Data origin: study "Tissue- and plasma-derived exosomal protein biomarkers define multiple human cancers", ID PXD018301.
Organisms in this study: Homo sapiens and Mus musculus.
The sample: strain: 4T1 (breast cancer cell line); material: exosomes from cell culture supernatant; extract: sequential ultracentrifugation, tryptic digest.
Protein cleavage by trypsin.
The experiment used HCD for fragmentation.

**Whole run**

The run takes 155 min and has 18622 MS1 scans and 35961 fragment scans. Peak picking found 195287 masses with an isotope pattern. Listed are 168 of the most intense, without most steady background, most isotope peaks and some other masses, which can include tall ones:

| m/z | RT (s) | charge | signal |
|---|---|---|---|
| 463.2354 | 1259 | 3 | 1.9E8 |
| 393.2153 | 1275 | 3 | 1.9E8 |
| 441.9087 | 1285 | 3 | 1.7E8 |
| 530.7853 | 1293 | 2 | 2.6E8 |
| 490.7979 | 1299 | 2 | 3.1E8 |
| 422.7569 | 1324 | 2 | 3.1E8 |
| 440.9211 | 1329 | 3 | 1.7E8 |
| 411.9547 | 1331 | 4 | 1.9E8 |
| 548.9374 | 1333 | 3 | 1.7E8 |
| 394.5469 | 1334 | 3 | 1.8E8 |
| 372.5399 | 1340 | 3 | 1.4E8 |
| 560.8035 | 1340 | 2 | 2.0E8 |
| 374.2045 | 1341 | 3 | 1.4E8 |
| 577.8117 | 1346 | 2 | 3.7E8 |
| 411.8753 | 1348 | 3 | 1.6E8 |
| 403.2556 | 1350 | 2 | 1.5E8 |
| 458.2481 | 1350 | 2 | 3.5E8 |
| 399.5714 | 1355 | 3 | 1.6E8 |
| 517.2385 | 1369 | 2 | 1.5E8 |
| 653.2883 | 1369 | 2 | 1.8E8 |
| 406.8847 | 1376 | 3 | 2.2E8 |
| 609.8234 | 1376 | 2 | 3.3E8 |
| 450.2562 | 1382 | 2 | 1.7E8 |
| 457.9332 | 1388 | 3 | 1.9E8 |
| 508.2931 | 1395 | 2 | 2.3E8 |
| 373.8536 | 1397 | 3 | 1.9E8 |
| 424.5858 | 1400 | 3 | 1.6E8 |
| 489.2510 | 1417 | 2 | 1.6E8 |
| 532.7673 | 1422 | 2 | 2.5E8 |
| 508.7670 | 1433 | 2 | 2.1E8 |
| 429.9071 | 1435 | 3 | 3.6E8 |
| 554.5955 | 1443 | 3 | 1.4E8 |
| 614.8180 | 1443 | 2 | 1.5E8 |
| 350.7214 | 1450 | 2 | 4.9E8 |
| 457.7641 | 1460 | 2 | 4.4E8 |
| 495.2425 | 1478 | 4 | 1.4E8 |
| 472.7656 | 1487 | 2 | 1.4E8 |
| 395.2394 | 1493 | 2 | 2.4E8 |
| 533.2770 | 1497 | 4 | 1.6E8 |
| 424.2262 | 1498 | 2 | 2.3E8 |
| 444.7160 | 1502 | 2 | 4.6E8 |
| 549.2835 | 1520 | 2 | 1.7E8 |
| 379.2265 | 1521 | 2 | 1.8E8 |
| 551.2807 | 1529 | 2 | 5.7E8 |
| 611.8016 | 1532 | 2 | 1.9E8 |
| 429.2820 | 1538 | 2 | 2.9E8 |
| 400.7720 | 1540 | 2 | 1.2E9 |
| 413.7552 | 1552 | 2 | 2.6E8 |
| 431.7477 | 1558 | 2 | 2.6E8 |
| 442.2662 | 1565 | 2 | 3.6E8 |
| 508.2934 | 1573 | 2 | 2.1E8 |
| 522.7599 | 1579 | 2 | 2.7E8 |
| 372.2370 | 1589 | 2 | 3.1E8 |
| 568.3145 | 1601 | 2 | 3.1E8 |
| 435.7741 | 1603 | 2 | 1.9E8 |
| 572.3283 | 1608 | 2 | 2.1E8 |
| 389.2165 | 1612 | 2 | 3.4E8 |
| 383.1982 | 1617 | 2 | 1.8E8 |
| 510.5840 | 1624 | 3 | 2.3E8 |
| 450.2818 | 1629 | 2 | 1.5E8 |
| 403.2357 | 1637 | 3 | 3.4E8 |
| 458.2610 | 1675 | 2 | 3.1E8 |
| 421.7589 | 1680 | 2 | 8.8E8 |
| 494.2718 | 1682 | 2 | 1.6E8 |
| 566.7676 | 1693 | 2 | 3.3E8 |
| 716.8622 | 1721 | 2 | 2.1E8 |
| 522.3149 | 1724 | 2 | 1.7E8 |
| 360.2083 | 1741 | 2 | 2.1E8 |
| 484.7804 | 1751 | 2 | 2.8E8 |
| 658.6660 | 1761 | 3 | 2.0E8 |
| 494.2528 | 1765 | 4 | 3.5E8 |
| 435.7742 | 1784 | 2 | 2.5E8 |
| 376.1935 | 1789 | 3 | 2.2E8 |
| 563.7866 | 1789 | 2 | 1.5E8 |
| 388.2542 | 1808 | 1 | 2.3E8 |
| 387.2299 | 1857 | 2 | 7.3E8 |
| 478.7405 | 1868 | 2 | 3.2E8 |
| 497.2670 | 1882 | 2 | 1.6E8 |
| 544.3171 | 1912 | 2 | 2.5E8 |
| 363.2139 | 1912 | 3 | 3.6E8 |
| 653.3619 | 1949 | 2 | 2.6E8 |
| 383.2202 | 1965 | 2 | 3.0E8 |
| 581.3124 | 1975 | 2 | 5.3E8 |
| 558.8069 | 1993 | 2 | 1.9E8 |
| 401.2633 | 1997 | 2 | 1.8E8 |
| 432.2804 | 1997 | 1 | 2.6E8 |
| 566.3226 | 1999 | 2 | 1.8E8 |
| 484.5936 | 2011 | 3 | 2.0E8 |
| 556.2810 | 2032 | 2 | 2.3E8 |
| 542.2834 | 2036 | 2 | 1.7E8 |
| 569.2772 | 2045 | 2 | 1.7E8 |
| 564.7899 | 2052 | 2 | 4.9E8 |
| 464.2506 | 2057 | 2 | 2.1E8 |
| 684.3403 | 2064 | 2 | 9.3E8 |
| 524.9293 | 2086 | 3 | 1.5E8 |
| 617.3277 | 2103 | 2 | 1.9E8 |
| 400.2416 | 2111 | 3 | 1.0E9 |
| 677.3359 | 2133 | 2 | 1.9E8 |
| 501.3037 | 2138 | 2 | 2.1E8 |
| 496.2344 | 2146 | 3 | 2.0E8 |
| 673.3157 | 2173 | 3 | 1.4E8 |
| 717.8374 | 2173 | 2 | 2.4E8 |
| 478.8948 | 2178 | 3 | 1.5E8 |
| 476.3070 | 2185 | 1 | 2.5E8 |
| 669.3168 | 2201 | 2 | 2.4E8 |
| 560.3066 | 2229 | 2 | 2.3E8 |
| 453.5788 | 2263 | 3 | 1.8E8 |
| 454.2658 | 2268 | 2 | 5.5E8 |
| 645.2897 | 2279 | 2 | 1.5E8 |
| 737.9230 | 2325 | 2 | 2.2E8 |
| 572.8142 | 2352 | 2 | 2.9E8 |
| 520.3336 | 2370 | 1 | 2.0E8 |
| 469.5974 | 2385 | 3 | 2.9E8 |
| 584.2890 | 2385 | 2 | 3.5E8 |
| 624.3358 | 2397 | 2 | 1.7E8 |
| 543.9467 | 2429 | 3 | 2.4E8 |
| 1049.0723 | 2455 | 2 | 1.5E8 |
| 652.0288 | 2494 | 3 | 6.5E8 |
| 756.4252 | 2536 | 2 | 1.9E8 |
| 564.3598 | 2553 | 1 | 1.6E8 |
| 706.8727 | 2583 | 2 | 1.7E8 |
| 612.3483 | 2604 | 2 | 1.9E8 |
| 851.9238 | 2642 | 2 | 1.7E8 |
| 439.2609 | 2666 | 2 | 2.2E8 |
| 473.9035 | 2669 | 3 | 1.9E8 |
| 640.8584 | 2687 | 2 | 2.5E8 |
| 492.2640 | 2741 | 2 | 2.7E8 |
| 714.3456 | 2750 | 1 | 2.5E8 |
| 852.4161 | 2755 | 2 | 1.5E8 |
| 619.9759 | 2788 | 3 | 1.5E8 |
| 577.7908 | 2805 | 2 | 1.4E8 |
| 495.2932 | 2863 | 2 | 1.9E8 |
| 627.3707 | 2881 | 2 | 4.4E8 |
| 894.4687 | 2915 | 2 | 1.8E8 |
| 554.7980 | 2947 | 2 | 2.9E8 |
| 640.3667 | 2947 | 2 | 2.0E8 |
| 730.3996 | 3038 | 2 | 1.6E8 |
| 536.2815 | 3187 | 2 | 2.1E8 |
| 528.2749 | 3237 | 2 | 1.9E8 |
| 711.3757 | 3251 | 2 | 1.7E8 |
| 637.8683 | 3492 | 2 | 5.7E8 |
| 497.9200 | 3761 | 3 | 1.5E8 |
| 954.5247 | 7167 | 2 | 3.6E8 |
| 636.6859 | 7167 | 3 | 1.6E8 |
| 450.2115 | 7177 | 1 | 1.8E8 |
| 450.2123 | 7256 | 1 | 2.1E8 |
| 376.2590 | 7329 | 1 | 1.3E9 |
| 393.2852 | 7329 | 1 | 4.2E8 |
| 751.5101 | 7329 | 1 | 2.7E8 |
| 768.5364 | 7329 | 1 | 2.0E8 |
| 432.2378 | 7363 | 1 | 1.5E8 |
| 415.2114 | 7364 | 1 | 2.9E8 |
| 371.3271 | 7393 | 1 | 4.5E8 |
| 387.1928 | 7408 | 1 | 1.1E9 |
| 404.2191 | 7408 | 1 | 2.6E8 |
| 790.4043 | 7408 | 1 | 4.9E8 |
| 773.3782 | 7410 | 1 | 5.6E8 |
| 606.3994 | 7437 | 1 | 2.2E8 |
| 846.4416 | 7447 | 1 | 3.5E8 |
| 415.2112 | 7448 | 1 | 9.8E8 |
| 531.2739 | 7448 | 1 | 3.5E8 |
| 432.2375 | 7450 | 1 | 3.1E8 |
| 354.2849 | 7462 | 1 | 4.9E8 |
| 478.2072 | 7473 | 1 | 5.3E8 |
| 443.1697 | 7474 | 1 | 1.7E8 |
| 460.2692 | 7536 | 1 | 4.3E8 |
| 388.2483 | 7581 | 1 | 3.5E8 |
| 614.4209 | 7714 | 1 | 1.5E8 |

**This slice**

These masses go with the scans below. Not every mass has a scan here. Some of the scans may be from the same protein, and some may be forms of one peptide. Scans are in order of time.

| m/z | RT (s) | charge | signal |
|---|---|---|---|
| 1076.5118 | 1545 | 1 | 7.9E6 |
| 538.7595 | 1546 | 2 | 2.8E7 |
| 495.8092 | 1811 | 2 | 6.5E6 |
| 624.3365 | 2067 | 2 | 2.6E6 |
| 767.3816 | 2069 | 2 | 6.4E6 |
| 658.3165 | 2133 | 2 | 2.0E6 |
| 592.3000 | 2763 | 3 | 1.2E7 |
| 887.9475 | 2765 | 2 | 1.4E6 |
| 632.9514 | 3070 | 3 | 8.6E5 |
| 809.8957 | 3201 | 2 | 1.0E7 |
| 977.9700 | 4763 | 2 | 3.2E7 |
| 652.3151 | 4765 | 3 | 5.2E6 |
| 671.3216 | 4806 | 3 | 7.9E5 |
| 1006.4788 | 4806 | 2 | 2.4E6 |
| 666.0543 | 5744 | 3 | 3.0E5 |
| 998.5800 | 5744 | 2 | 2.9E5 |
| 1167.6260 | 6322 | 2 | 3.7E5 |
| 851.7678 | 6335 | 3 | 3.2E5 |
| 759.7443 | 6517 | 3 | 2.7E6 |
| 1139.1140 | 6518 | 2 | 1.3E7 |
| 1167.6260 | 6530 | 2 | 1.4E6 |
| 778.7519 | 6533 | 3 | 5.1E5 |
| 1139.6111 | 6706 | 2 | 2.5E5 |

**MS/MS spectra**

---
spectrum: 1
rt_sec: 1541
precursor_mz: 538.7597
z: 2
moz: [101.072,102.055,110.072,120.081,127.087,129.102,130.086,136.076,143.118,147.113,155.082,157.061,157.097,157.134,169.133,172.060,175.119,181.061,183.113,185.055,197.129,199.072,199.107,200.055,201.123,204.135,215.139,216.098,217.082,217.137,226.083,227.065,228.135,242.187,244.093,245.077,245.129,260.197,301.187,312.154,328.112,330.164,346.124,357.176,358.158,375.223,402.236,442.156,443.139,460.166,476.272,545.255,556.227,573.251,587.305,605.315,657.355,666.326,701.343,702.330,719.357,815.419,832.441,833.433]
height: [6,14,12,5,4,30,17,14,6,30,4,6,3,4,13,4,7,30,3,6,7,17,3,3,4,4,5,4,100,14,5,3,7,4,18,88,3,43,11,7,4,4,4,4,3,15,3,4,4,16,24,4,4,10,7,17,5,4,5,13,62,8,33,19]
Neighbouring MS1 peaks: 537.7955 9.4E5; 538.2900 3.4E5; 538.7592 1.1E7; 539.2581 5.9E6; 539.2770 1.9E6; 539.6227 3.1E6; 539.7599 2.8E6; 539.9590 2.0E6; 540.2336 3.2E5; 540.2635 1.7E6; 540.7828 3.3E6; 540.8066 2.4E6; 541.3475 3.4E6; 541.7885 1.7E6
Shortlist:
1. DEINETDLK (very strong, 99%)
From: Amino acid transporter heavy chain SLC3A2 (Slc3a2, P10852)
Fragment annotation: 147.113 -> y1, 260.197 -> y2, 375.223 -> y3, 476.272 -> y4, 605.315 -> y5, 719.357 -> y6, 832.441 -> y7, 245.077 -> b2, 358.158 -> b3, 129.102 -> y1-H2O, 130.086 -> y1-NH3, 242.187 -> y2-H2O, 587.305 -> y5-H2O, 701.343 -> y6-H2O, 702.330 -> y6-NH3, 815.419 -> y7-NH3, 227.065 -> b2-H2O, 217.082 -> a2, 330.164 -> a3, 216.098 -> int NE-CO, 226.083 -> int NE-H2O, 228.135 -> int IN, 244.093 -> int NE, 328.112 -> int ETD-H2O, 346.124 -> int ETD, 357.176 -> int EIN, 460.166 -> int NETD, 102.055 -> immonium E

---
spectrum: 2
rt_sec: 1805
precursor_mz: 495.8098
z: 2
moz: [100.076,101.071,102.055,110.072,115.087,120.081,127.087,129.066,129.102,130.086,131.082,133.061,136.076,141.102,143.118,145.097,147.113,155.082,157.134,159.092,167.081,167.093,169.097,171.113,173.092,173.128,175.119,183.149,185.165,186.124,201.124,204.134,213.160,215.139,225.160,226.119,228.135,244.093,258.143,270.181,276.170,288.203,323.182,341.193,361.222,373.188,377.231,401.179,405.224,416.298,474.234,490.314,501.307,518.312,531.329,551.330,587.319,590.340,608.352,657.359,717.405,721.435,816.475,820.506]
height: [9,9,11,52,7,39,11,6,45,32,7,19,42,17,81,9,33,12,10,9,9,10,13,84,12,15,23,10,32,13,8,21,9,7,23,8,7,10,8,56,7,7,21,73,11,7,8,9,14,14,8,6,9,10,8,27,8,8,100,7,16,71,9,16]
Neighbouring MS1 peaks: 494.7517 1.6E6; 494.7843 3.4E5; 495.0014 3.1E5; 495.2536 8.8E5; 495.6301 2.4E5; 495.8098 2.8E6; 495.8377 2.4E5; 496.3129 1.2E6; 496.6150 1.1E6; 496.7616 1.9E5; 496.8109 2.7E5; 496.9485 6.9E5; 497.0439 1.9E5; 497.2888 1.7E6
Shortlist:
1. GLVLGPIH(+57.02)K (moderate, 75%)
From: Amino acid transporter heavy chain SLC3A2 (Slc3a2, P10852), if the peptide is right
Fragment annotation: 147.113 -> y1, 341.193 -> y2, 551.330 -> y4, 276.170 -> y4 2+, 608.352 -> y5, 721.435 -> y6, 361.222 -> y6 2+, 820.506 -> y7, 171.113 -> b2, 270.181 -> b3, 129.102 -> y1-H2O, 130.086 -> y1-NH3, 323.182 -> y2-H2O, 143.118 -> a2, 127.087 -> int GP-CO, 155.082 -> int GP, 185.165 -> int LV-CO, 213.160 -> int LV, 405.224 -> int PIH(+57.02), 110.072 -> immonium H

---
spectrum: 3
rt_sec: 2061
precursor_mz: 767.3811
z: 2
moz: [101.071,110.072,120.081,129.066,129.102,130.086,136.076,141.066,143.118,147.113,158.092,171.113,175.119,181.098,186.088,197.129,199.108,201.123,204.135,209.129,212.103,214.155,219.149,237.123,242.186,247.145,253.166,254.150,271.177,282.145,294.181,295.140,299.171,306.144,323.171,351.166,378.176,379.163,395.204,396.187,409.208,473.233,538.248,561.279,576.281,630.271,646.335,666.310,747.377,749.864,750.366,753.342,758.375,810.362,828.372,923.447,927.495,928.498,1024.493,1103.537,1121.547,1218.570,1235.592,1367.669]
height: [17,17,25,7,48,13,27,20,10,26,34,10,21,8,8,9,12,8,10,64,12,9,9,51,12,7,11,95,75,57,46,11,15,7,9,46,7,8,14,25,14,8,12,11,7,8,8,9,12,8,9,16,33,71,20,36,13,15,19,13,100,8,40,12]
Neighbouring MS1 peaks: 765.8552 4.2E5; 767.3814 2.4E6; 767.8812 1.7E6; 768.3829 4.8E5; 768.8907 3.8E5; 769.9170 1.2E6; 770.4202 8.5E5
Shortlist:
1. (+57.02)-QINPTLGSQEDFK (weak, 40%)
From: Amino acid transporter heavy chain SLC3A2 (Slc3a2, P10852), if the peptide is right
Fragment annotation: 147.113 -> y1, 294.181 -> y2, 409.208 -> y3, 538.248 -> y4, 666.310 -> y5, 753.342 -> y6, 810.362 -> y7, 923.447 -> y8, 1024.493 -> y9, 1121.547 -> y10, 561.279 -> y10 2+, 1235.592 -> y11, 186.088 -> b1, 299.171 -> b2, 129.102 -> y1-H2O, 130.086 -> y1-NH3, 1103.537 -> y10-H2O, 1218.570 -> y11-NH3, 282.145 -> b2-NH3, 395.204 -> b3-H2O, 396.187 -> b3-NH3, 158.092 -> a1, 271.177 -> a2, 758.375 -> parent-H2O 2+, 143.118 -> int LG-CO, 171.113 -> int LG, 181.098 -> int PT-H2O, 199.108 -> int PT, 212.103 -> int NP, 101.071 -> immonium Q, 120.081 -> immonium F

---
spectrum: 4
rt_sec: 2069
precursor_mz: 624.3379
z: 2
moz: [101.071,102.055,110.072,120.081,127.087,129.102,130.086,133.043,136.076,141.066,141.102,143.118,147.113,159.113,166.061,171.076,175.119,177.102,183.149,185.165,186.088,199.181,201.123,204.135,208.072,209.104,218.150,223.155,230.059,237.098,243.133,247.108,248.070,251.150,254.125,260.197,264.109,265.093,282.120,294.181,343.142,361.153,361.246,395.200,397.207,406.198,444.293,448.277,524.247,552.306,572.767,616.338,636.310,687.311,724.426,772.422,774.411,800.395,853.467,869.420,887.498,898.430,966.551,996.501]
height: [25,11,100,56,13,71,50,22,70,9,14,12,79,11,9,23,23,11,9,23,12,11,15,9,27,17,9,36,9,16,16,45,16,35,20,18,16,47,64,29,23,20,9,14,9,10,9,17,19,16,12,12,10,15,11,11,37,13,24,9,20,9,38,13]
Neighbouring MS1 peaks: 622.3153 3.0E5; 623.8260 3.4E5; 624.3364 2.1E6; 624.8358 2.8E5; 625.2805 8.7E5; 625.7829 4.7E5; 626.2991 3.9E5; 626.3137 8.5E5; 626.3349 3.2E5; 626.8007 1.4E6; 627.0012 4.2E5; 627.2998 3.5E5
Shortlist:
1. (+57.02)-SHLEYLSTLK (moderate, 70%)
2. SH(+57.02)LEYLSTLK (very weak, 15%)
The fragments leave the site open.
From: Amino acid transporter heavy chain SLC3A2 (Slc3a2, P10852)
Fragment annotation, taking the likeliest candidate: 147.113 -> y1, 260.197 -> y2, 361.246 -> y3, 448.277 -> y4, 724.426 -> y6, 853.467 -> y7, 966.551 -> y8, 552.306 -> y9 2+, 282.120 -> b2, 395.200 -> b3, 524.247 -> b4, 687.311 -> b5, 800.395 -> b6, 129.102 -> y1-H2O, 130.086 -> y1-NH3, 264.109 -> b2-H2O, 869.420 -> b7-H2O, 254.125 -> a2, 201.123 -> int LS, 223.155 -> int HL-CO, 243.133 -> int LE, 251.150 -> int HL, 406.198 -> int LEY, 102.055 -> immonium E, 110.072 -> immonium H, 136.076 -> immonium Y

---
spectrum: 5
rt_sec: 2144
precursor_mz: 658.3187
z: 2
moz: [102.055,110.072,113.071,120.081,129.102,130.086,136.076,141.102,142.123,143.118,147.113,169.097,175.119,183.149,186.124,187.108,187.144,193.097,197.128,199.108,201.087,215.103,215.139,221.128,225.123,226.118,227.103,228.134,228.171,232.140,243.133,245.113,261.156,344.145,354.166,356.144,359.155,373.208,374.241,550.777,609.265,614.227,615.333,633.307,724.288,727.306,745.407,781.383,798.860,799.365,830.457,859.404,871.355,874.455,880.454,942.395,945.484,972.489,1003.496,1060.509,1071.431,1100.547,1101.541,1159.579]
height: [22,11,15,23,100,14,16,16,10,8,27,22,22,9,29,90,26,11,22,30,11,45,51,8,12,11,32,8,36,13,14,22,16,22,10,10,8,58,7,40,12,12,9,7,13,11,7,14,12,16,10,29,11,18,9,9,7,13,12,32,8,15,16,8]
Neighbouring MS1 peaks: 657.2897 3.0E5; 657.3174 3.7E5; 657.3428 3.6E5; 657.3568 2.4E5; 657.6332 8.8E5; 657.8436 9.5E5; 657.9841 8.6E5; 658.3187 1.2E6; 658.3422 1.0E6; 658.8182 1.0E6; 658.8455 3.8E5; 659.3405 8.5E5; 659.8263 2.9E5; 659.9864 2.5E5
Shortlist:
1. DVELN(+0.98)ELEPEK (very strong, 98%)
From: Amino acid transporter heavy chain SLC3A2 (Slc3a2, P10852)
Fragment annotation: 147.113 -> y1, 373.208 -> y3, 615.333 -> y5, 859.404 -> y7, 972.489 -> y8, 1101.541 -> y9, 215.103 -> b2, 344.145 -> b3, 129.102 -> y1-H2O, 130.086 -> y1-NH3, 187.108 -> a2, 356.144 -> int EPE, 102.055 -> immonium E

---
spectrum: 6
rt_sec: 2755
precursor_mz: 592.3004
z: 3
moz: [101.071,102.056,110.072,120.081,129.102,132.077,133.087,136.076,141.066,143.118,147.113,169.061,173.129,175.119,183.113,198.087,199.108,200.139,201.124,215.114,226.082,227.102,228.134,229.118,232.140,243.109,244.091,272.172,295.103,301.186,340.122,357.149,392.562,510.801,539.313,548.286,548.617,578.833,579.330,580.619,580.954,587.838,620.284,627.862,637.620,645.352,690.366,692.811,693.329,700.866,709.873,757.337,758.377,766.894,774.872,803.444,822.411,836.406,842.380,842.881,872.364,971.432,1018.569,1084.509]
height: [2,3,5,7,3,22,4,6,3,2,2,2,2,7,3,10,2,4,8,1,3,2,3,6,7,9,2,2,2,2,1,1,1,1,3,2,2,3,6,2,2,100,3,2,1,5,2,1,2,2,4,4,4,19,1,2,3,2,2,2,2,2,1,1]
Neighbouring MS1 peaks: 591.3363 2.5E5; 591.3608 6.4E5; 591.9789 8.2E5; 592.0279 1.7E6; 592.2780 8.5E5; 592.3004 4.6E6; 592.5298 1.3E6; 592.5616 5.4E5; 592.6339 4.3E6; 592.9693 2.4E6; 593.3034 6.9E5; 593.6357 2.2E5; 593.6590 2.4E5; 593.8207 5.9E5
Shortlist:
1. (+57.02)-GQNEDPGSLLTQFRR (moderate, 65%)
From: Amino acid transporter heavy chain SLC3A2 (Slc3a2, P10852), if the peptide is right
Fragment annotation: 175.119 -> y1, 510.801 -> y8 2+, 539.313 -> y9 2+, 587.838 -> y10 2+, 645.352 -> y11 2+, 709.873 -> y12 2+, 766.894 -> y13 2+, 243.109 -> b2, 357.149 -> b3, 690.366 -> y5-NH3, 578.833 -> y10-H2O 2+, 579.330 -> y10-NH3 2+, 700.866 -> y12-H2O 2+, 758.377 -> y13-NH3 2+, 822.411 -> y14-NH3 2+, 226.082 -> b2-NH3, 340.122 -> b3-NH3, 215.114 -> a2, 173.129 -> int SL-CO, 183.113 -> int SL-H2O, 201.124 -> int SL, 244.091 -> int NE, 101.071 -> immonium Q, 102.056 -> immonium E, 120.081 -> immonium F

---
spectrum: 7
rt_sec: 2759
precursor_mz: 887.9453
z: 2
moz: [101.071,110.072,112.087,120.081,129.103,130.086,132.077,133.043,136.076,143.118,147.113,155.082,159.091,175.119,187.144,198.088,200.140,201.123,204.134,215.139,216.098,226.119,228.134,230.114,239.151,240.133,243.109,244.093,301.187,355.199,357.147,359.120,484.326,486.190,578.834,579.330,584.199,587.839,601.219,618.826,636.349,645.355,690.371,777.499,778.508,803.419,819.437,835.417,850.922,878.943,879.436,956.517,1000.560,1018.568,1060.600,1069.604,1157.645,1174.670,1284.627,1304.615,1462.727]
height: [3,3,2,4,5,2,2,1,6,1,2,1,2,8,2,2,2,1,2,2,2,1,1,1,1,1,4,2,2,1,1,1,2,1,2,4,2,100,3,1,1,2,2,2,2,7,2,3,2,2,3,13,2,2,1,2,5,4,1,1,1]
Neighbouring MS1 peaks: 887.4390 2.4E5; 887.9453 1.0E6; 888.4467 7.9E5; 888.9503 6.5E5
Shortlist:
1. (+57.02)-GQNEDPGSLLTQFRR (weak, 40%)
From: Amino acid transporter heavy chain SLC3A2 (Slc3a2, P10852), if the peptide is right
Fragment annotation: 175.119 -> y1, 1174.670 -> y10, 587.839 -> y10 2+, 645.355 -> y11 2+, 243.109 -> b2, 357.147 -> b3, 486.190 -> b4, 601.219 -> b5, 690.371 -> y5-NH3, 1060.600 -> y9-NH3, 1157.645 -> y10-NH3, 578.834 -> y10-H2O 2+, 579.330 -> y10-NH3 2+, 636.349 -> y11-H2O 2+, 584.199 -> b5-NH3, 878.943 -> parent-H2O 2+, 879.436 -> parent-NH3 2+, 155.082 -> int PG, 187.144 -> int LT-CO, 201.123 -> int SL, 215.139 -> int LT, 216.098 -> int NE-CO, 230.114 -> int TQ, 244.093 -> int NE, 355.199 -> int PGSL, 359.120 -> int NED, 101.071 -> immonium Q, 112.087 -> immonium R-NH3, 120.081 -> immonium F

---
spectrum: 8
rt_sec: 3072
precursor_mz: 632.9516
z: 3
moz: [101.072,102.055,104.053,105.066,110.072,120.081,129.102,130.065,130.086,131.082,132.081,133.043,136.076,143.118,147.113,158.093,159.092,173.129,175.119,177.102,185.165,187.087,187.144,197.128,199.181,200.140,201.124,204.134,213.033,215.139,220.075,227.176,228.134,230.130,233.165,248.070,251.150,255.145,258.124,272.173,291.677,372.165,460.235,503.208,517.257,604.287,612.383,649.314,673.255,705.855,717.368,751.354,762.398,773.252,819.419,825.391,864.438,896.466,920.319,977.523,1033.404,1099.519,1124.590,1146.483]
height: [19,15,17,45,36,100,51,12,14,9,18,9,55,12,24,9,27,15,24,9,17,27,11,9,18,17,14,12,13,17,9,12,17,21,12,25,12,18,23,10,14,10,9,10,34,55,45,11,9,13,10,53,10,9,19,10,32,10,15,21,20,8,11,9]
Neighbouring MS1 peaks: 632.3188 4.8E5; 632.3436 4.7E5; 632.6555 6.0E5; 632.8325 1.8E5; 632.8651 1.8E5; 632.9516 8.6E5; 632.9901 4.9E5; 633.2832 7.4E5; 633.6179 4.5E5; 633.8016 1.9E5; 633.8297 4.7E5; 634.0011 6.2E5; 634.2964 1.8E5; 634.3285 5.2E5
Shortlist:
1. SC(+57.02)ESGDHFIIFSGGMPR (very strong, 99%)
From: Lethal(2) giant larvae protein homolog 1 (Llgl1, Q80Y17)
Fragment annotation: 175.119 -> y1, 272.173 -> y2, 460.235 -> y4, 517.257 -> y5, 604.287 -> y6, 751.354 -> y7, 864.438 -> y8, 977.523 -> y9, 1124.590 -> y10, 825.391 -> y15 2+, 248.070 -> b2, 773.252 -> b7, 920.319 -> b8, 1033.404 -> b9, 1146.483 -> b10, 158.093 -> y1-NH3, 255.145 -> y2-NH3, 220.075 -> a2, 199.181 -> int II-CO, 227.176 -> int II, 102.055 -> immonium E, 104.053 -> immonium M, 110.072 -> immonium H, 120.081 -> immonium F, 133.043 -> immonium C(cam)

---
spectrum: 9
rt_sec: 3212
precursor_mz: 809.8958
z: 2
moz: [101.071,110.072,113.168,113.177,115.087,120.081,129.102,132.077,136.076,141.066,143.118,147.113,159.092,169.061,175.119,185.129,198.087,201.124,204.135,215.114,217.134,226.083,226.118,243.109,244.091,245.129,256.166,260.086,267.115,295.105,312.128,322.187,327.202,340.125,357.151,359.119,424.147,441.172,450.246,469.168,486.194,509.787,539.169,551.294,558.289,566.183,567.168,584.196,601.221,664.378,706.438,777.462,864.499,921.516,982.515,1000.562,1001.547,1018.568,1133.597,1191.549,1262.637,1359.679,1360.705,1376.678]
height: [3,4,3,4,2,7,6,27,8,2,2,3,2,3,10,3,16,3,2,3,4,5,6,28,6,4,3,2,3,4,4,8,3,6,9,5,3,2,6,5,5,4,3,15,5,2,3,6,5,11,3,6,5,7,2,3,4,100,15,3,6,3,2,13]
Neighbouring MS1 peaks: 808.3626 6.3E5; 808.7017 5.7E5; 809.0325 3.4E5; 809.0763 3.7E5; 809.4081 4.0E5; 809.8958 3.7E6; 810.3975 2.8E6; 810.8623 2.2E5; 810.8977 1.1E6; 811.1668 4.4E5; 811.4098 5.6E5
Shortlist:
1. (+57.02)-GQNEDPGSLLTQFR (weak, 40%)
From: Amino acid transporter heavy chain SLC3A2 (Slc3a2, P10852), if the peptide is right
Fragment annotation: 175.119 -> y1, 322.187 -> y2, 450.246 -> y3, 551.294 -> y4, 664.378 -> y5, 777.462 -> y6, 864.499 -> y7, 921.516 -> y8, 1018.568 -> y9, 509.787 -> y9 2+, 1133.597 -> y10, 1262.637 -> y11, 1376.678 -> y12, 243.109 -> b2, 357.151 -> b3, 486.194 -> b4, 601.221 -> b5, 1000.562 -> y9-H2O, 1001.547 -> y9-NH3, 226.083 -> b2-NH3, 340.125 -> b3-NH3, 469.168 -> b4-NH3, 584.196 -> b5-NH3, 215.114 -> a2, 201.124 -> int SL, 244.091 -> int NE, 359.119 -> int NED, 101.071 -> immonium Q, 120.081 -> immonium F

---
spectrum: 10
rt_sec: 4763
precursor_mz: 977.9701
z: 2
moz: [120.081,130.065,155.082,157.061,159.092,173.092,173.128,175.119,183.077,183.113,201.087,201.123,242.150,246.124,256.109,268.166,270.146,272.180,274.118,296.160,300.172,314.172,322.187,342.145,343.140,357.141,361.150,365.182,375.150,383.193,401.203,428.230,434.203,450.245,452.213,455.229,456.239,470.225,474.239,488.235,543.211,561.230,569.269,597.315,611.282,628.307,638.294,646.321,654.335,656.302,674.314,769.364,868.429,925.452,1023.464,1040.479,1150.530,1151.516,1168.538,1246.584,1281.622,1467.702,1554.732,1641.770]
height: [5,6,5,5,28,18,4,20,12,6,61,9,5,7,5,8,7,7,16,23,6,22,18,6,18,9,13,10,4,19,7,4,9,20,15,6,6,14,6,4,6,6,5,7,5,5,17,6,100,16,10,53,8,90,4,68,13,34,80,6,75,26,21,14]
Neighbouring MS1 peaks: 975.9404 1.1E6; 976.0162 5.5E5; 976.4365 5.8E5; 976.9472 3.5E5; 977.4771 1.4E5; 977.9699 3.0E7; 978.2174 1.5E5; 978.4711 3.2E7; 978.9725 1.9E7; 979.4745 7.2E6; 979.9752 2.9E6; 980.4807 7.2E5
Shortlist:
1. EALSSWLQDGVDGFQFR (very strong, 99%)
From: Amino acid transporter heavy chain SLC3A2 (Slc3a2, P10852)
Fragment annotation: 175.119 -> y1, 322.187 -> y2, 450.245 -> y3, 597.315 -> y4, 654.335 -> y5, 769.364 -> y6, 868.429 -> y7, 925.452 -> y8, 1040.479 -> y9, 1168.538 -> y10, 1281.622 -> y11, 1467.702 -> y12, 1554.732 -> y13, 1641.770 -> y14, 201.087 -> b2, 314.172 -> b3, 401.203 -> b4, 488.235 -> b5, 674.314 -> b6, 1150.530 -> y10-H2O, 1151.516 -> y10-NH3, 183.077 -> b2-H2O, 296.160 -> b3-H2O, 383.193 -> b4-H2O, 470.225 -> b5-H2O, 656.302 -> b6-H2O, 173.092 -> a2, 646.321 -> a6, 173.128 -> int LS-CO, 183.113 -> int LS-H2O, 201.123 -> int LS, 242.150 -> int LQ, 246.124 -> int SW-CO, 256.109 -> int SW-H2O, 274.118 -> int SW, 300.172 -> int WL, 343.140 -> int SSW-H2O, 361.150 -> int SSW, 428.230 -> int WLQ, 120.081 -> immonium F, 159.092 -> immonium W

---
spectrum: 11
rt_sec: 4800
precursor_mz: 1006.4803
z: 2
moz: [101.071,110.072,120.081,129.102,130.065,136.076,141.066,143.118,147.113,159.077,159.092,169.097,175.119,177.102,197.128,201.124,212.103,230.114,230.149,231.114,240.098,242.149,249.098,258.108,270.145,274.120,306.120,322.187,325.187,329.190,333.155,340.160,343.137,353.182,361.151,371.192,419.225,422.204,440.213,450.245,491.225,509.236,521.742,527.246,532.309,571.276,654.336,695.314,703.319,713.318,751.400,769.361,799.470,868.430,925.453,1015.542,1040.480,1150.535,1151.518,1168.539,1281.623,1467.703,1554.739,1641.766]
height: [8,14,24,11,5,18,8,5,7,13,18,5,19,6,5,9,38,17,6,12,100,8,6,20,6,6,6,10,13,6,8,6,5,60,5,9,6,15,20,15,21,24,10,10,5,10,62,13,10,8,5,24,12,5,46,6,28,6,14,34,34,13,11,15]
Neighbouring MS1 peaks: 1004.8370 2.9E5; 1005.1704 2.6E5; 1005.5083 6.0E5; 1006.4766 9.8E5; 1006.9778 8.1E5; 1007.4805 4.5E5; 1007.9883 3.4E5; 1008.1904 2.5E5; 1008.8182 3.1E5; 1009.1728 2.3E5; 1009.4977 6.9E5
Relative to scan 10, the neutral mass is about 57.02 Da heavier. Shared peaks include scan 10's y7, y8, y9, y10, y11, y12, y13 and y14. Shifted by that mass: scan 10's b2 to 258.108, b3 to 371.192.
Shortlist:
1. E(+57.02)ALSSWLQDGVDGFQFR (weak, 50%)
2. (+57.02)-EALSSWLQDGVDGFQFR (very weak, 15%)
The fragments leave the site open.
From: Amino acid transporter heavy chain SLC3A2 (Slc3a2, P10852), if the peptide is right
Fragment annotation, taking the likeliest candidate: 175.119 -> y1, 322.187 -> y2, 450.245 -> y3, 654.336 -> y5, 769.361 -> y6, 868.430 -> y7, 925.453 -> y8, 1040.480 -> y9, 1168.539 -> y10, 1281.623 -> y11, 1467.703 -> y12, 1554.739 -> y13, 1641.766 -> y14, 258.108 -> b2, 371.192 -> b3, 1150.535 -> y10-H2O, 1151.518 -> y10-NH3, 240.098 -> b2-H2O, 353.182 -> b3-H2O, 440.213 -> b4-H2O, 527.246 -> b5-H2O, 159.077 -> a1, 230.114 -> a2, 201.124 -> int LS, 242.149 -> int LQ, 274.120 -> int SW, 333.155 -> int GFQ, 361.151 -> int SSW, 101.071 -> immonium Q, 120.081 -> immonium F, 159.092 -> immonium W

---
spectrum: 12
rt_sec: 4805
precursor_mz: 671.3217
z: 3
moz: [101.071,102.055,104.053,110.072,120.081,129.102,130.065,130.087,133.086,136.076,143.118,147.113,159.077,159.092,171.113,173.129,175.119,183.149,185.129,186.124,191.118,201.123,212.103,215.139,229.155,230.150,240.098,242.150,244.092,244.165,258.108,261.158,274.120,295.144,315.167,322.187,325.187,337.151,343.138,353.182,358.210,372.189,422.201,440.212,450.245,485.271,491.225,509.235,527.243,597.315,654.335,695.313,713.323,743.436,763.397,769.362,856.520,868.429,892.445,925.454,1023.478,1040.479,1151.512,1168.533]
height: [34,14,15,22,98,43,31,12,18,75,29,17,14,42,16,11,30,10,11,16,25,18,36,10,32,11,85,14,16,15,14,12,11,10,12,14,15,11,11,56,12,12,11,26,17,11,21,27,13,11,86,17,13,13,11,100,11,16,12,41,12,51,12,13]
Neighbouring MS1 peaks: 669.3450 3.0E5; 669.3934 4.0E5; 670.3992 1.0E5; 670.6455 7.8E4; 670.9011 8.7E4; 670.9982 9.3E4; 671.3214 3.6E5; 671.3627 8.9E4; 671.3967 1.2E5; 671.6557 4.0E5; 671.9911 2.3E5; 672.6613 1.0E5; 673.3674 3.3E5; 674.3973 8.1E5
Compared with scan 10, the neutral mass is about 57.02 Da heavier. Recurring here: that scan's y3, y4, y5, y6, y7, y8, y9 and y10. Moved by the same mass: that scan's b2 to 258.108.
Shortlist:
1. E(+57.02)ALSSWLQDGVDGFQFR (weak, 55%)
2. (+57.02)-EALSSWLQDGVDGFQFR (very weak, 10%)
The fragments leave the site open.
From: Amino acid transporter heavy chain SLC3A2 (Slc3a2, P10852), if the peptide is right
Fragment annotation, taking the likeliest candidate: 175.119 -> y1, 322.187 -> y2, 450.245 -> y3, 597.315 -> y4, 654.335 -> y5, 769.362 -> y6, 868.429 -> y7, 925.454 -> y8, 1040.479 -> y9, 1168.533 -> y10, 258.108 -> b2, 1151.512 -> y10-NH3, 240.098 -> b2-H2O, 353.182 -> b3-H2O, 440.212 -> b4-H2O, 527.243 -> b5-H2O, 713.323 -> b6-H2O, 159.077 -> a1, 173.129 -> int LS-CO, 185.129 -> int AL, 201.123 -> int LS, 242.150 -> int LQ, 244.092 -> int QD, 274.120 -> int SW, 101.071 -> immonium Q, 120.081 -> immonium F, 159.092 -> immonium W

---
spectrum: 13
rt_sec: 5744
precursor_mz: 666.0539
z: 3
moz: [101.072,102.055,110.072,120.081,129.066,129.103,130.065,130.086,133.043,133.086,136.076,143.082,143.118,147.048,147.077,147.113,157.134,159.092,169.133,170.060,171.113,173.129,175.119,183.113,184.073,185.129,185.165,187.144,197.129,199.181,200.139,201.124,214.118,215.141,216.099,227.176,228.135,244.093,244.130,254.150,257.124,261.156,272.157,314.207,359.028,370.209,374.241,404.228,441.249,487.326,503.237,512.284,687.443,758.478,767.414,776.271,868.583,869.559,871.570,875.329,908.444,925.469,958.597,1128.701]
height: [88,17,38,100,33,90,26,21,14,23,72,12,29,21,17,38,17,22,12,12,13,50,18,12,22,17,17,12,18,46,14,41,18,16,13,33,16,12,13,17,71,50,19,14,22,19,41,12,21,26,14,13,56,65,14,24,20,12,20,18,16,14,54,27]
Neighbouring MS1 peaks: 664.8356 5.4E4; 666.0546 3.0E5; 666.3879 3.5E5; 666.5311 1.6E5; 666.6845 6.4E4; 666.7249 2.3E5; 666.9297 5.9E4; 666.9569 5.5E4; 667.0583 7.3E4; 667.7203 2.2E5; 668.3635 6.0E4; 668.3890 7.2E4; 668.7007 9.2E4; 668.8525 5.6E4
Shortlist:
1. GAQLAAENLGISLASLLLNK (very strong, 99%)
From: Porphobilinogen deaminase (Hmbs, P22907)
Fragment annotation: 147.113 -> y1, 261.156 -> y2, 374.241 -> y3, 487.326 -> y4, 687.443 -> y6, 758.478 -> y7, 871.570 -> y8, 958.597 -> y9, 1128.701 -> y11, 129.066 -> b2, 257.124 -> b3, 370.209 -> b4, 441.249 -> b5, 512.284 -> b6, 925.469 -> b10, 129.103 -> y1-H2O, 130.086 -> y1-NH3, 244.130 -> y2-NH3, 908.444 -> b10-NH3, 101.072 -> a2, 314.207 -> int ISL, 102.055 -> immonium E

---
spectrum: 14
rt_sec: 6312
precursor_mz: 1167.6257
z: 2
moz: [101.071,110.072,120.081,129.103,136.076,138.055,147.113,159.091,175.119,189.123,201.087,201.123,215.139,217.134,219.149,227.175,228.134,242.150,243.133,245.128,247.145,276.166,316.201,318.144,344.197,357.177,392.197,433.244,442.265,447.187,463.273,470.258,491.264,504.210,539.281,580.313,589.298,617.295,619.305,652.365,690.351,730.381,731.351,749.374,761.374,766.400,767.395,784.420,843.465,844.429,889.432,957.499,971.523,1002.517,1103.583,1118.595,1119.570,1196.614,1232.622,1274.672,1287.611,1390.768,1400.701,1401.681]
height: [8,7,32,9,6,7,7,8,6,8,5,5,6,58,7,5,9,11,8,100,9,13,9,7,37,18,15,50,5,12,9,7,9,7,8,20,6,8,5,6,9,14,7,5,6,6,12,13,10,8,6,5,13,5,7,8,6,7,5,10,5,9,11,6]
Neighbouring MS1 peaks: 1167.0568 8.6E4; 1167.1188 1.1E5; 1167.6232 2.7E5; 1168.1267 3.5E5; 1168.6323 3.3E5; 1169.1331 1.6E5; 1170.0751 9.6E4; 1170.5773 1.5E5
Shortlist:
1. LENLSLNPYE(+57.02)GLLLQFPFVA (very weak, 35%)
From: Amino acid transporter heavy chain SLC3A2 (Slc3a2, P10852), if the peptide is right
Fragment annotation: 189.123 -> y2, 433.244 -> y4, 580.313 -> y5, 243.133 -> b2, 357.177 -> b3, 470.258 -> b4, 784.420 -> b7, 1287.611 -> b11, 1400.701 -> b12, 539.281 -> b5-H2O, 652.365 -> b6-H2O, 767.395 -> b7-NH3, 215.139 -> a2, 442.265 -> a4, 344.197 -> int PFV, 392.197 -> int FPF, 447.187 -> int PYE(+57.02), 491.264 -> int FPFV, 504.210 -> int PYE(+57.02)G, 617.295 -> int PYE(+57.02)GL, 730.381 -> int PYE(+57.02)GLL, 101.071 -> immonium Q, 120.081 -> immonium F, 136.076 -> immonium Y

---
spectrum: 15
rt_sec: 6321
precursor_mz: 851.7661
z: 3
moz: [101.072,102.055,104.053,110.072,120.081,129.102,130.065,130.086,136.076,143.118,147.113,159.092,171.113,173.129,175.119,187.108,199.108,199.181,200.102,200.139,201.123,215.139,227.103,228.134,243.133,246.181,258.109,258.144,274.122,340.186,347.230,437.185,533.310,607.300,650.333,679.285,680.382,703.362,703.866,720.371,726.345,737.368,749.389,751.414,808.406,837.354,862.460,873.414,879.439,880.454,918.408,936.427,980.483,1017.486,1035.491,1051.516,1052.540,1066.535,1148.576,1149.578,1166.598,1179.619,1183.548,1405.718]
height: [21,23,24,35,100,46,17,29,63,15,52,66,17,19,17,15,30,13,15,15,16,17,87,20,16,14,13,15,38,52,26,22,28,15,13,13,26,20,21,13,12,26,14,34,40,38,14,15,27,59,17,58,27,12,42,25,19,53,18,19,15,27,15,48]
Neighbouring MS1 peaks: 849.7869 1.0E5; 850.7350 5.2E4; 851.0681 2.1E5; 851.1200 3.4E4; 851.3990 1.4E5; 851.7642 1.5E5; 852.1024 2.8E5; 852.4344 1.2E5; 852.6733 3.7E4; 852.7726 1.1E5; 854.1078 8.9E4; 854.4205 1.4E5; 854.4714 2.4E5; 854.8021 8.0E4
Shortlist:
1. FGSC(+57.02)QVTGVVLPELWEAFWTVK (very strong, 99%)
From: Interleukin family protein (Il24, A0A7R8GUW9)
Fragment annotation: 147.113 -> y1, 246.181 -> y2, 347.230 -> y3, 533.310 -> y4, 680.382 -> y5, 751.414 -> y6, 880.454 -> y7, 1066.535 -> y8, 1179.619 -> y9, 1405.718 -> y11, 703.362 -> y11 2+, 679.285 -> b6, 837.354 -> b8, 936.427 -> b9, 1035.491 -> b10, 1148.576 -> b11, 129.102 -> y1-H2O, 130.086 -> y1-NH3, 1166.598 -> y20-NH3 2+, 918.408 -> b9-H2O, 1017.486 -> b10-H2O, 173.129 -> int VT-CO, 199.108 -> int PE-CO, 200.139 -> int QV-CO, 201.123 -> int VT, 215.139 -> int EL-CO, 227.103 -> int PE, 228.134 -> int QV, 243.133 -> int EL, 258.144 -> int VTG, 340.186 -> int LPE, 726.345 -> int PELWEA, 101.072 -> immonium Q, 102.055 -> immonium E, 120.081 -> immonium F, 159.092 -> immonium W, 703.866 -> y11 2+ 13C, 1149.578 -> b11 13C
Another precursor seems to contribute: LC(+57.02)YVALDFEQEMATAASSSSLEK (3+, m/z 850.73): 274.122 -> b2, 437.185 -> b3, 650.333 -> y6, 720.371 -> b6, 737.368 -> y7, 808.406 -> y8, 879.439 -> y9, 980.483 -> y10

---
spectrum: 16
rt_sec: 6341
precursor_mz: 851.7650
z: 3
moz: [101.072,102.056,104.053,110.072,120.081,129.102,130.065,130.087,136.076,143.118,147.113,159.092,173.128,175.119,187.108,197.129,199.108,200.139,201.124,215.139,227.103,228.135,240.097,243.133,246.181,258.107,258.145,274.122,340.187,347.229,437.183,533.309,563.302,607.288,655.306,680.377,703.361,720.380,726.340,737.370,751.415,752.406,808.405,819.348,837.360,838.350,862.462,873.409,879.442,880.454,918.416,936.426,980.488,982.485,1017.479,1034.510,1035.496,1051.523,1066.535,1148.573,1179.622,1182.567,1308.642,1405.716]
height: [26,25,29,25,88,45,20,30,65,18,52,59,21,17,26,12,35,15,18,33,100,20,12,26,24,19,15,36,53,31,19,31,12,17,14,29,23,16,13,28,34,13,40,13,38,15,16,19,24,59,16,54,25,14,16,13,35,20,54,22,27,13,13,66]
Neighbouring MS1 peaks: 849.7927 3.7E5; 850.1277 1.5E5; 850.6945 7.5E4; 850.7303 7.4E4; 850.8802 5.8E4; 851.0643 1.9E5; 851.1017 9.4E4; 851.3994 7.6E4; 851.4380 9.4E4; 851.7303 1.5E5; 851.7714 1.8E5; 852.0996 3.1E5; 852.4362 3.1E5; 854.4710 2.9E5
Same precursor as scan 15 and at about the same time. Recurring here: scan 15's y4, y5, y6, y7, y8, y9, y11 and y11 2+.
Shortlist:
1. FGSC(+57.02)QVTGVVLPELWEAFWTVK (very strong, 99%)
From: Interleukin family protein (Il24, A0A7R8GUW9)
Fragment annotation: 147.113 -> y1, 246.181 -> y2, 347.229 -> y3, 533.309 -> y4, 680.377 -> y5, 751.415 -> y6, 880.454 -> y7, 1066.535 -> y8, 1179.622 -> y9, 1405.716 -> y11, 703.361 -> y11 2+, 837.360 -> b8, 936.426 -> b9, 1035.496 -> b10, 1148.573 -> b11, 129.102 -> y1-H2O, 130.087 -> y1-NH3, 274.122 -> b3-H2O, 819.348 -> b8-H2O, 918.416 -> b9-H2O, 1017.479 -> b10-H2O, 173.128 -> int VT-CO, 199.108 -> int PE-CO, 200.139 -> int QV-CO, 201.124 -> int VT, 215.139 -> int EL-CO, 227.103 -> int PE, 228.135 -> int QV, 243.133 -> int EL, 258.145 -> int VTG, 340.187 -> int LPE, 655.306 -> int PELWE, 101.072 -> immonium Q, 102.056 -> immonium E, 120.081 -> immonium F, 159.092 -> immonium W
Another precursor seems to contribute: LC(+57.02)YVALDFEQEMATAASSSSLEK (3+, m/z 850.73): 437.183 -> b3, 563.302 -> y5, 607.288 -> b5, 720.380 -> b6, 737.370 -> y7, 808.405 -> y8, 879.442 -> y9, 980.488 -> y10, 1051.523 -> y11, 1182.567 -> y12

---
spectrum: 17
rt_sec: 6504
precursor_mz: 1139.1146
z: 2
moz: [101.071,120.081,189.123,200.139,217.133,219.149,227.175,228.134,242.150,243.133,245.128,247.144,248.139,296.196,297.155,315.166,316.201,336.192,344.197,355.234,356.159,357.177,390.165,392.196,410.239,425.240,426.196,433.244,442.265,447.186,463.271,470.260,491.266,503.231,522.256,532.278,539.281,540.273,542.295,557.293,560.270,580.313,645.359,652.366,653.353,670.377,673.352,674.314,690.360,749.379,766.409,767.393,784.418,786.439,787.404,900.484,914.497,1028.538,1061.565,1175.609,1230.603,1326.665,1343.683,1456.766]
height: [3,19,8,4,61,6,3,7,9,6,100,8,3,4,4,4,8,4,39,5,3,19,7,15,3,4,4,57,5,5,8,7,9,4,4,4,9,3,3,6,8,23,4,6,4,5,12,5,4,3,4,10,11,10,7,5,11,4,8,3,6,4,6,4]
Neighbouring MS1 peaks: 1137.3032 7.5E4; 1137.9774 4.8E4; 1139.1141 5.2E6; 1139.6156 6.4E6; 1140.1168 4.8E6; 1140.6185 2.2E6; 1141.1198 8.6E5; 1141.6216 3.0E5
Shortlist:
1. LENLSLNPYEGLLLQFPFVA (very strong, 99%)
From: Amino acid transporter heavy chain SLC3A2 (Slc3a2, P10852)
Fragment annotation: 189.123 -> y2, 336.192 -> y3, 433.244 -> y4, 580.313 -> y5, 243.133 -> b2, 357.177 -> b3, 470.260 -> b4, 557.293 -> b5, 670.377 -> b6, 784.418 -> b7, 1230.603 -> b11, 1343.683 -> b12, 1456.766 -> b13, 539.281 -> b5-H2O, 652.366 -> b6-H2O, 653.353 -> b6-NH3, 766.409 -> b7-H2O, 767.393 -> b7-NH3, 1326.665 -> b12-NH3, 442.265 -> a4, 297.155 -> int NLS-H2O, 315.166 -> int NLS, 344.197 -> int PFV, 355.234 -> int LLQ, 390.165 -> int PYE, 392.196 -> int FPF, 447.186 -> int PYEG, 491.266 -> int FPFV, 560.270 -> int PYEGL, 673.352 -> int PYEGLL, 101.071 -> immonium Q, 120.081 -> immonium F

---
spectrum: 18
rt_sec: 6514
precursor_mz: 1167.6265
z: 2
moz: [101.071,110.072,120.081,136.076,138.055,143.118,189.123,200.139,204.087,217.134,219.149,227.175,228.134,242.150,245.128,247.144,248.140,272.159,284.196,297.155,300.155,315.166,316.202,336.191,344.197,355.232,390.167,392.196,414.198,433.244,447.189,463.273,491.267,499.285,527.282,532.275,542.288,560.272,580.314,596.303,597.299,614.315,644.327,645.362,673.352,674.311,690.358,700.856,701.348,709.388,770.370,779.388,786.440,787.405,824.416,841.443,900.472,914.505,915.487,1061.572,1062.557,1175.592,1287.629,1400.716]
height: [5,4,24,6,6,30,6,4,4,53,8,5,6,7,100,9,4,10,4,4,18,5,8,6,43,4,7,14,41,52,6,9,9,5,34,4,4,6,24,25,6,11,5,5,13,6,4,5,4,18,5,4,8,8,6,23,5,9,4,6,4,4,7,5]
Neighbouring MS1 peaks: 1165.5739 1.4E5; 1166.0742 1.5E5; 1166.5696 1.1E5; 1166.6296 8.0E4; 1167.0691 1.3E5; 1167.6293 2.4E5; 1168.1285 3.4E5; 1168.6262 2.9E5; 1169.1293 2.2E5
Against scan 17, the neutral mass is about 57.02 Da heavier. The peaks in common include that scan's y2, y3, y4 and y5. Moved by the same mass: scan 17's b2 to 300.155, b3 to 414.198, b4 to 527.282, b5 to 614.315, b7 to 841.443.
Shortlist:
1. (+57.02)-LENLSLNPYEGLLLQFPFVA (moderate, 75%)
From: Amino acid transporter heavy chain SLC3A2 (Slc3a2, P10852), if the peptide is right
Fragment annotation: 189.123 -> y2, 336.191 -> y3, 433.244 -> y4, 580.314 -> y5, 300.155 -> b2, 414.198 -> b3, 527.282 -> b4, 614.315 -> b5, 841.443 -> b7, 1287.629 -> b11, 1400.716 -> b12, 596.303 -> b5-H2O, 709.388 -> b6-H2O, 824.416 -> b7-NH3, 143.118 -> a1, 272.159 -> a2, 499.285 -> a4, 200.139 -> int NL-CO, 217.134 -> int FP-CO, 219.149 -> int FV-CO, 227.175 -> int LL, 228.134 -> int NL, 242.150 -> int LQ, 245.128 -> int FP, 247.144 -> int FV, 284.196 -> int GLL, 297.155 -> int NLS-H2O, 315.166 -> int NLS, 344.197 -> int PFV, 355.232 -> int LLQ, 390.167 -> int PYE, 392.196 -> int FPF, 447.189 -> int PYEG, 491.267 -> int FPFV, 560.272 -> int PYEGL, 673.352 -> int PYEGLL, 101.071 -> immonium Q, 120.081 -> immonium F, 136.076 -> immonium Y

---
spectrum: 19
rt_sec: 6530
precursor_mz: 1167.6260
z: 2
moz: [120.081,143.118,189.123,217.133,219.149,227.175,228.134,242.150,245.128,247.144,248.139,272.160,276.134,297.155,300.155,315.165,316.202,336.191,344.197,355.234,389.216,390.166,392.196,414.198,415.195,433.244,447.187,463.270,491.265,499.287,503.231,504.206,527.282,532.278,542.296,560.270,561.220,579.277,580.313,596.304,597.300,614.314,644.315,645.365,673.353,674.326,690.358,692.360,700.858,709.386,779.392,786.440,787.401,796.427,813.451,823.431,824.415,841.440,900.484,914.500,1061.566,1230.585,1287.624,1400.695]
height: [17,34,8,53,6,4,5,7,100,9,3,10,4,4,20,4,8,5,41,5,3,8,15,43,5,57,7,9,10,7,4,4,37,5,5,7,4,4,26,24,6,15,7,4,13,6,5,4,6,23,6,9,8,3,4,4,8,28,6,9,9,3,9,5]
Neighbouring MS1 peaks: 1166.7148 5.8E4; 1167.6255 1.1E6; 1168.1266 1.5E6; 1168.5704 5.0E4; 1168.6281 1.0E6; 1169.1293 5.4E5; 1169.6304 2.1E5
Relative to scan 17, the neutral mass is about 57.02 Da heavier. Recurring here: that scan's y2, y3, y4 and y5. Moved by the same mass: that scan's b2 to 300.155, b3 to 414.198, b4 to 527.282, b5 to 614.314, b7 to 841.440.
Shortlist:
1. (+57.02)-LENLSLNPYEGLLLQFPFVA (moderate, 75%)
From: Amino acid transporter heavy chain SLC3A2 (Slc3a2, P10852), if the peptide is right
Fragment annotation: 189.123 -> y2, 336.191 -> y3, 433.244 -> y4, 580.313 -> y5, 300.155 -> b2, 414.198 -> b3, 527.282 -> b4, 614.314 -> b5, 841.440 -> b7, 1287.624 -> b11, 1400.695 -> b12, 596.304 -> b5-H2O, 709.386 -> b6-H2O, 823.431 -> b7-H2O, 824.415 -> b7-NH3, 143.118 -> a1, 272.160 -> a2, 499.287 -> a4, 813.451 -> a7, 217.133 -> int FP-CO, 219.149 -> int FV-CO, 227.175 -> int LL, 228.134 -> int NL, 242.150 -> int LQ, 245.128 -> int FP, 247.144 -> int FV, 248.139 -> int QF-CO, 276.134 -> int QF, 297.155 -> int NLS-H2O, 315.165 -> int NLS, 344.197 -> int PFV, 355.234 -> int LLQ, 389.216 -> int LQF, 390.166 -> int PYE, 392.196 -> int FPF, 447.187 -> int PYEG, 491.265 -> int FPFV, 504.206 -> int NPYE, 560.270 -> int PYEGL, 673.353 -> int PYEGLL, 120.081 -> immonium F

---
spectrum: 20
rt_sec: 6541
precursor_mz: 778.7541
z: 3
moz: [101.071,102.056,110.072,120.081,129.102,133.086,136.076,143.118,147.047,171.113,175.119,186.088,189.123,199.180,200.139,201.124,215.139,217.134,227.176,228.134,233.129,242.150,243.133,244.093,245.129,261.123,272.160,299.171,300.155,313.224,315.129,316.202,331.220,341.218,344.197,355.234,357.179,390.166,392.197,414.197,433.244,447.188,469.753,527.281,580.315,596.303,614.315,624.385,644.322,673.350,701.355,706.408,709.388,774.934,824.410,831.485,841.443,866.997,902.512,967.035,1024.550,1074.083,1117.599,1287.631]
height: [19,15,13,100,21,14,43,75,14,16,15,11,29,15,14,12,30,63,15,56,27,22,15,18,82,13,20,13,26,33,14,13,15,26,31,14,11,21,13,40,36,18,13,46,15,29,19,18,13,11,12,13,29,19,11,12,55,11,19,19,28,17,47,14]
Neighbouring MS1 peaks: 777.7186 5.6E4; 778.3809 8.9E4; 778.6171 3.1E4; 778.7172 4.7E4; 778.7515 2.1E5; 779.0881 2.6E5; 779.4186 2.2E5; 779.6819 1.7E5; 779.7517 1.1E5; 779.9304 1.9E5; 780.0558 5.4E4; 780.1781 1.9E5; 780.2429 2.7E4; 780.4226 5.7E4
Compared with scan 17, this peptide measures about 57.03 Da heavier. Recurring here: scan 17's y2, y4 and y5. Shifted by that mass: that scan's b2 to 300.155, b3 to 414.197, b4 to 527.281, b5 to 614.315, b7 to 841.443.
Shortlist:
1. (+57.02)-LENLSLNPYEGLLLQFPFVA (strong, 85%)
From: Amino acid transporter heavy chain SLC3A2 (Slc3a2, P10852)
Fragment annotation: 189.123 -> y2, 433.244 -> y4, 580.315 -> y5, 171.113 -> b1, 300.155 -> b2, 414.197 -> b3, 527.281 -> b4, 614.315 -> b5, 841.443 -> b7, 1287.631 -> b11, 596.303 -> b5-H2O, 709.388 -> b6-H2O, 824.410 -> b7-NH3, 143.118 -> a1, 272.160 -> a2, 344.197 -> int PFV, 355.234 -> int LLQ, 357.179 -> int ENL, 390.166 -> int PYE, 392.197 -> int FPF, 447.188 -> int PYEG, 101.071 -> immonium Q, 102.056 -> immonium E, 120.081 -> immonium F, 136.076 -> immonium Y

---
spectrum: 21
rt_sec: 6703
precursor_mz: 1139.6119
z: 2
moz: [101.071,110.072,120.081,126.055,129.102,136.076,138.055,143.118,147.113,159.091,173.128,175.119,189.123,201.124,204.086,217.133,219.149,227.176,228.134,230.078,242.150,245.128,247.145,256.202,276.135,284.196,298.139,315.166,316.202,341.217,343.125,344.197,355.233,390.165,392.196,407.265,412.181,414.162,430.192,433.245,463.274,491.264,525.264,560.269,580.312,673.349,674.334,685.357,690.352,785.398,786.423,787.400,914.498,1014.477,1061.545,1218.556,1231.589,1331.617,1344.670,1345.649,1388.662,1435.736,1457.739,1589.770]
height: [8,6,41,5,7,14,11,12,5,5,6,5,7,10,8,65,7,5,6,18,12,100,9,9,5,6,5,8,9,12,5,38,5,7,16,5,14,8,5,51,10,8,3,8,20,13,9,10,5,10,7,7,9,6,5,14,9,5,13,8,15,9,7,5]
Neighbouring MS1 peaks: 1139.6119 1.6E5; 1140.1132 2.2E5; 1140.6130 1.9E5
Shortlist:
1. LENLSLN(+0.98)PYEGLLLQFPFVA (weak, 45%)
2. LEN(+0.98)LSLNPYEGLLLQFPFVA (very weak, 30%)
The fragments leave the site open.
From: Amino acid transporter heavy chain SLC3A2 (Slc3a2, P10852), if the peptide is right
Fragment annotation, taking the likeliest candidate: 189.123 -> y2, 433.245 -> y4, 580.312 -> y5, 785.398 -> b7, 1231.589 -> b11, 1344.670 -> b12, 1457.739 -> b13, 284.196 -> int GLL, 315.166 -> int NLS, 344.197 -> int PFV, 355.233 -> int LLQ, 390.165 -> int PYE, 392.196 -> int FPF, 491.264 -> int FPFV, 560.269 -> int PYEGL, 101.071 -> immonium Q, 120.081 -> immonium F, 136.076 -> immonium Y

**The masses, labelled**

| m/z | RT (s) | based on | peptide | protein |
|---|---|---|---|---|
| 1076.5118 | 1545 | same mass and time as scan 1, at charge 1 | DEINETDLK | Slc3a2 |
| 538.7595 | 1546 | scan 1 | DEINETDLK | Slc3a2 |
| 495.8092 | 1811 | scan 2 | GLVLGPIH(+57.02)K (uncertain) | Slc3a2, if the peptide is right |
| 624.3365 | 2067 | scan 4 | (+57.02)-SHLEYLSTLK (site uncertain) | Slc3a2 |
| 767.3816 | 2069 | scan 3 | (+57.02)-QINPTLGSQEDFK (only a guess) | Slc3a2, if the peptide is right |
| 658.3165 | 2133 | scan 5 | DVELN(+0.98)ELEPEK | Slc3a2 |
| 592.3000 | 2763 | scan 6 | (+57.02)-GQNEDPGSLLTQFRR (uncertain) | Slc3a2, if the peptide is right |
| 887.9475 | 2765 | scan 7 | (+57.02)-GQNEDPGSLLTQFRR (only a guess) | Slc3a2, if the peptide is right |
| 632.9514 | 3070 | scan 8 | SC(+57.02)ESGDHFIIFSGGMPR | Llgl1 |
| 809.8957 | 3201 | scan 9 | (+57.02)-GQNEDPGSLLTQFR (only a guess) | Slc3a2, if the peptide is right |
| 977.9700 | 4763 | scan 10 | EALSSWLQDGVDGFQFR | Slc3a2 |
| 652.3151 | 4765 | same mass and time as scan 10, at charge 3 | EALSSWLQDGVDGFQFR | Slc3a2 |
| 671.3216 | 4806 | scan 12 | E(+57.02)ALSSWLQDGVDGFQFR (uncertain) | Slc3a2, if the peptide is right |
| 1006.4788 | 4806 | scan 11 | E(+57.02)ALSSWLQDGVDGFQFR (uncertain) | Slc3a2, if the peptide is right |
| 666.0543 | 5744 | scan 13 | GAQLAAENLGISLASLLLNK | Hmbs |
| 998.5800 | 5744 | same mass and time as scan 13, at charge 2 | GAQLAAENLGISLASLLLNK | Hmbs |
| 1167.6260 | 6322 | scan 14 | LENLSLNPYE(+57.02)GLLLQFPFVA (only a guess) | Slc3a2, if the peptide is right |
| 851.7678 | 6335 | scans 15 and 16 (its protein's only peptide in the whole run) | FGSC(+57.02)QVTGVVLPELWEAFWTVK | Il24 (rests on one peptide) |
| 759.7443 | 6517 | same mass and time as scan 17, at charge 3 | LENLSLNPYEGLLLQFPFVA | Slc3a2 |
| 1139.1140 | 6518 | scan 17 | LENLSLNPYEGLLLQFPFVA | Slc3a2 |
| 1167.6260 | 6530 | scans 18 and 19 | (+57.02)-LENLSLNPYEGLLLQFPFVA (uncertain) | Slc3a2, if the peptide is right |
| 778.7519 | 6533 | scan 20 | (+57.02)-LENLSLNPYEGLLLQFPFVA | Slc3a2 |
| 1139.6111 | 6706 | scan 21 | LENLSLN(+0.98)PYEGLLLQFPFVA (only a guess) | Slc3a2, if the peptide is right |

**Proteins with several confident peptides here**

- Scans 1, 4, 5, 10, 17 and 20: 5 peptides of Amino acid transporter heavy chain SLC3A2 (Slc3a2, P10852). These scans cover residues 11-21, 139-148, 163-171, 226-242 and 507-526 of its 526 residues. Scans 2, 3, 6, 7, 9, 11, 12, 14, 18, 19 and 21 may belong here too.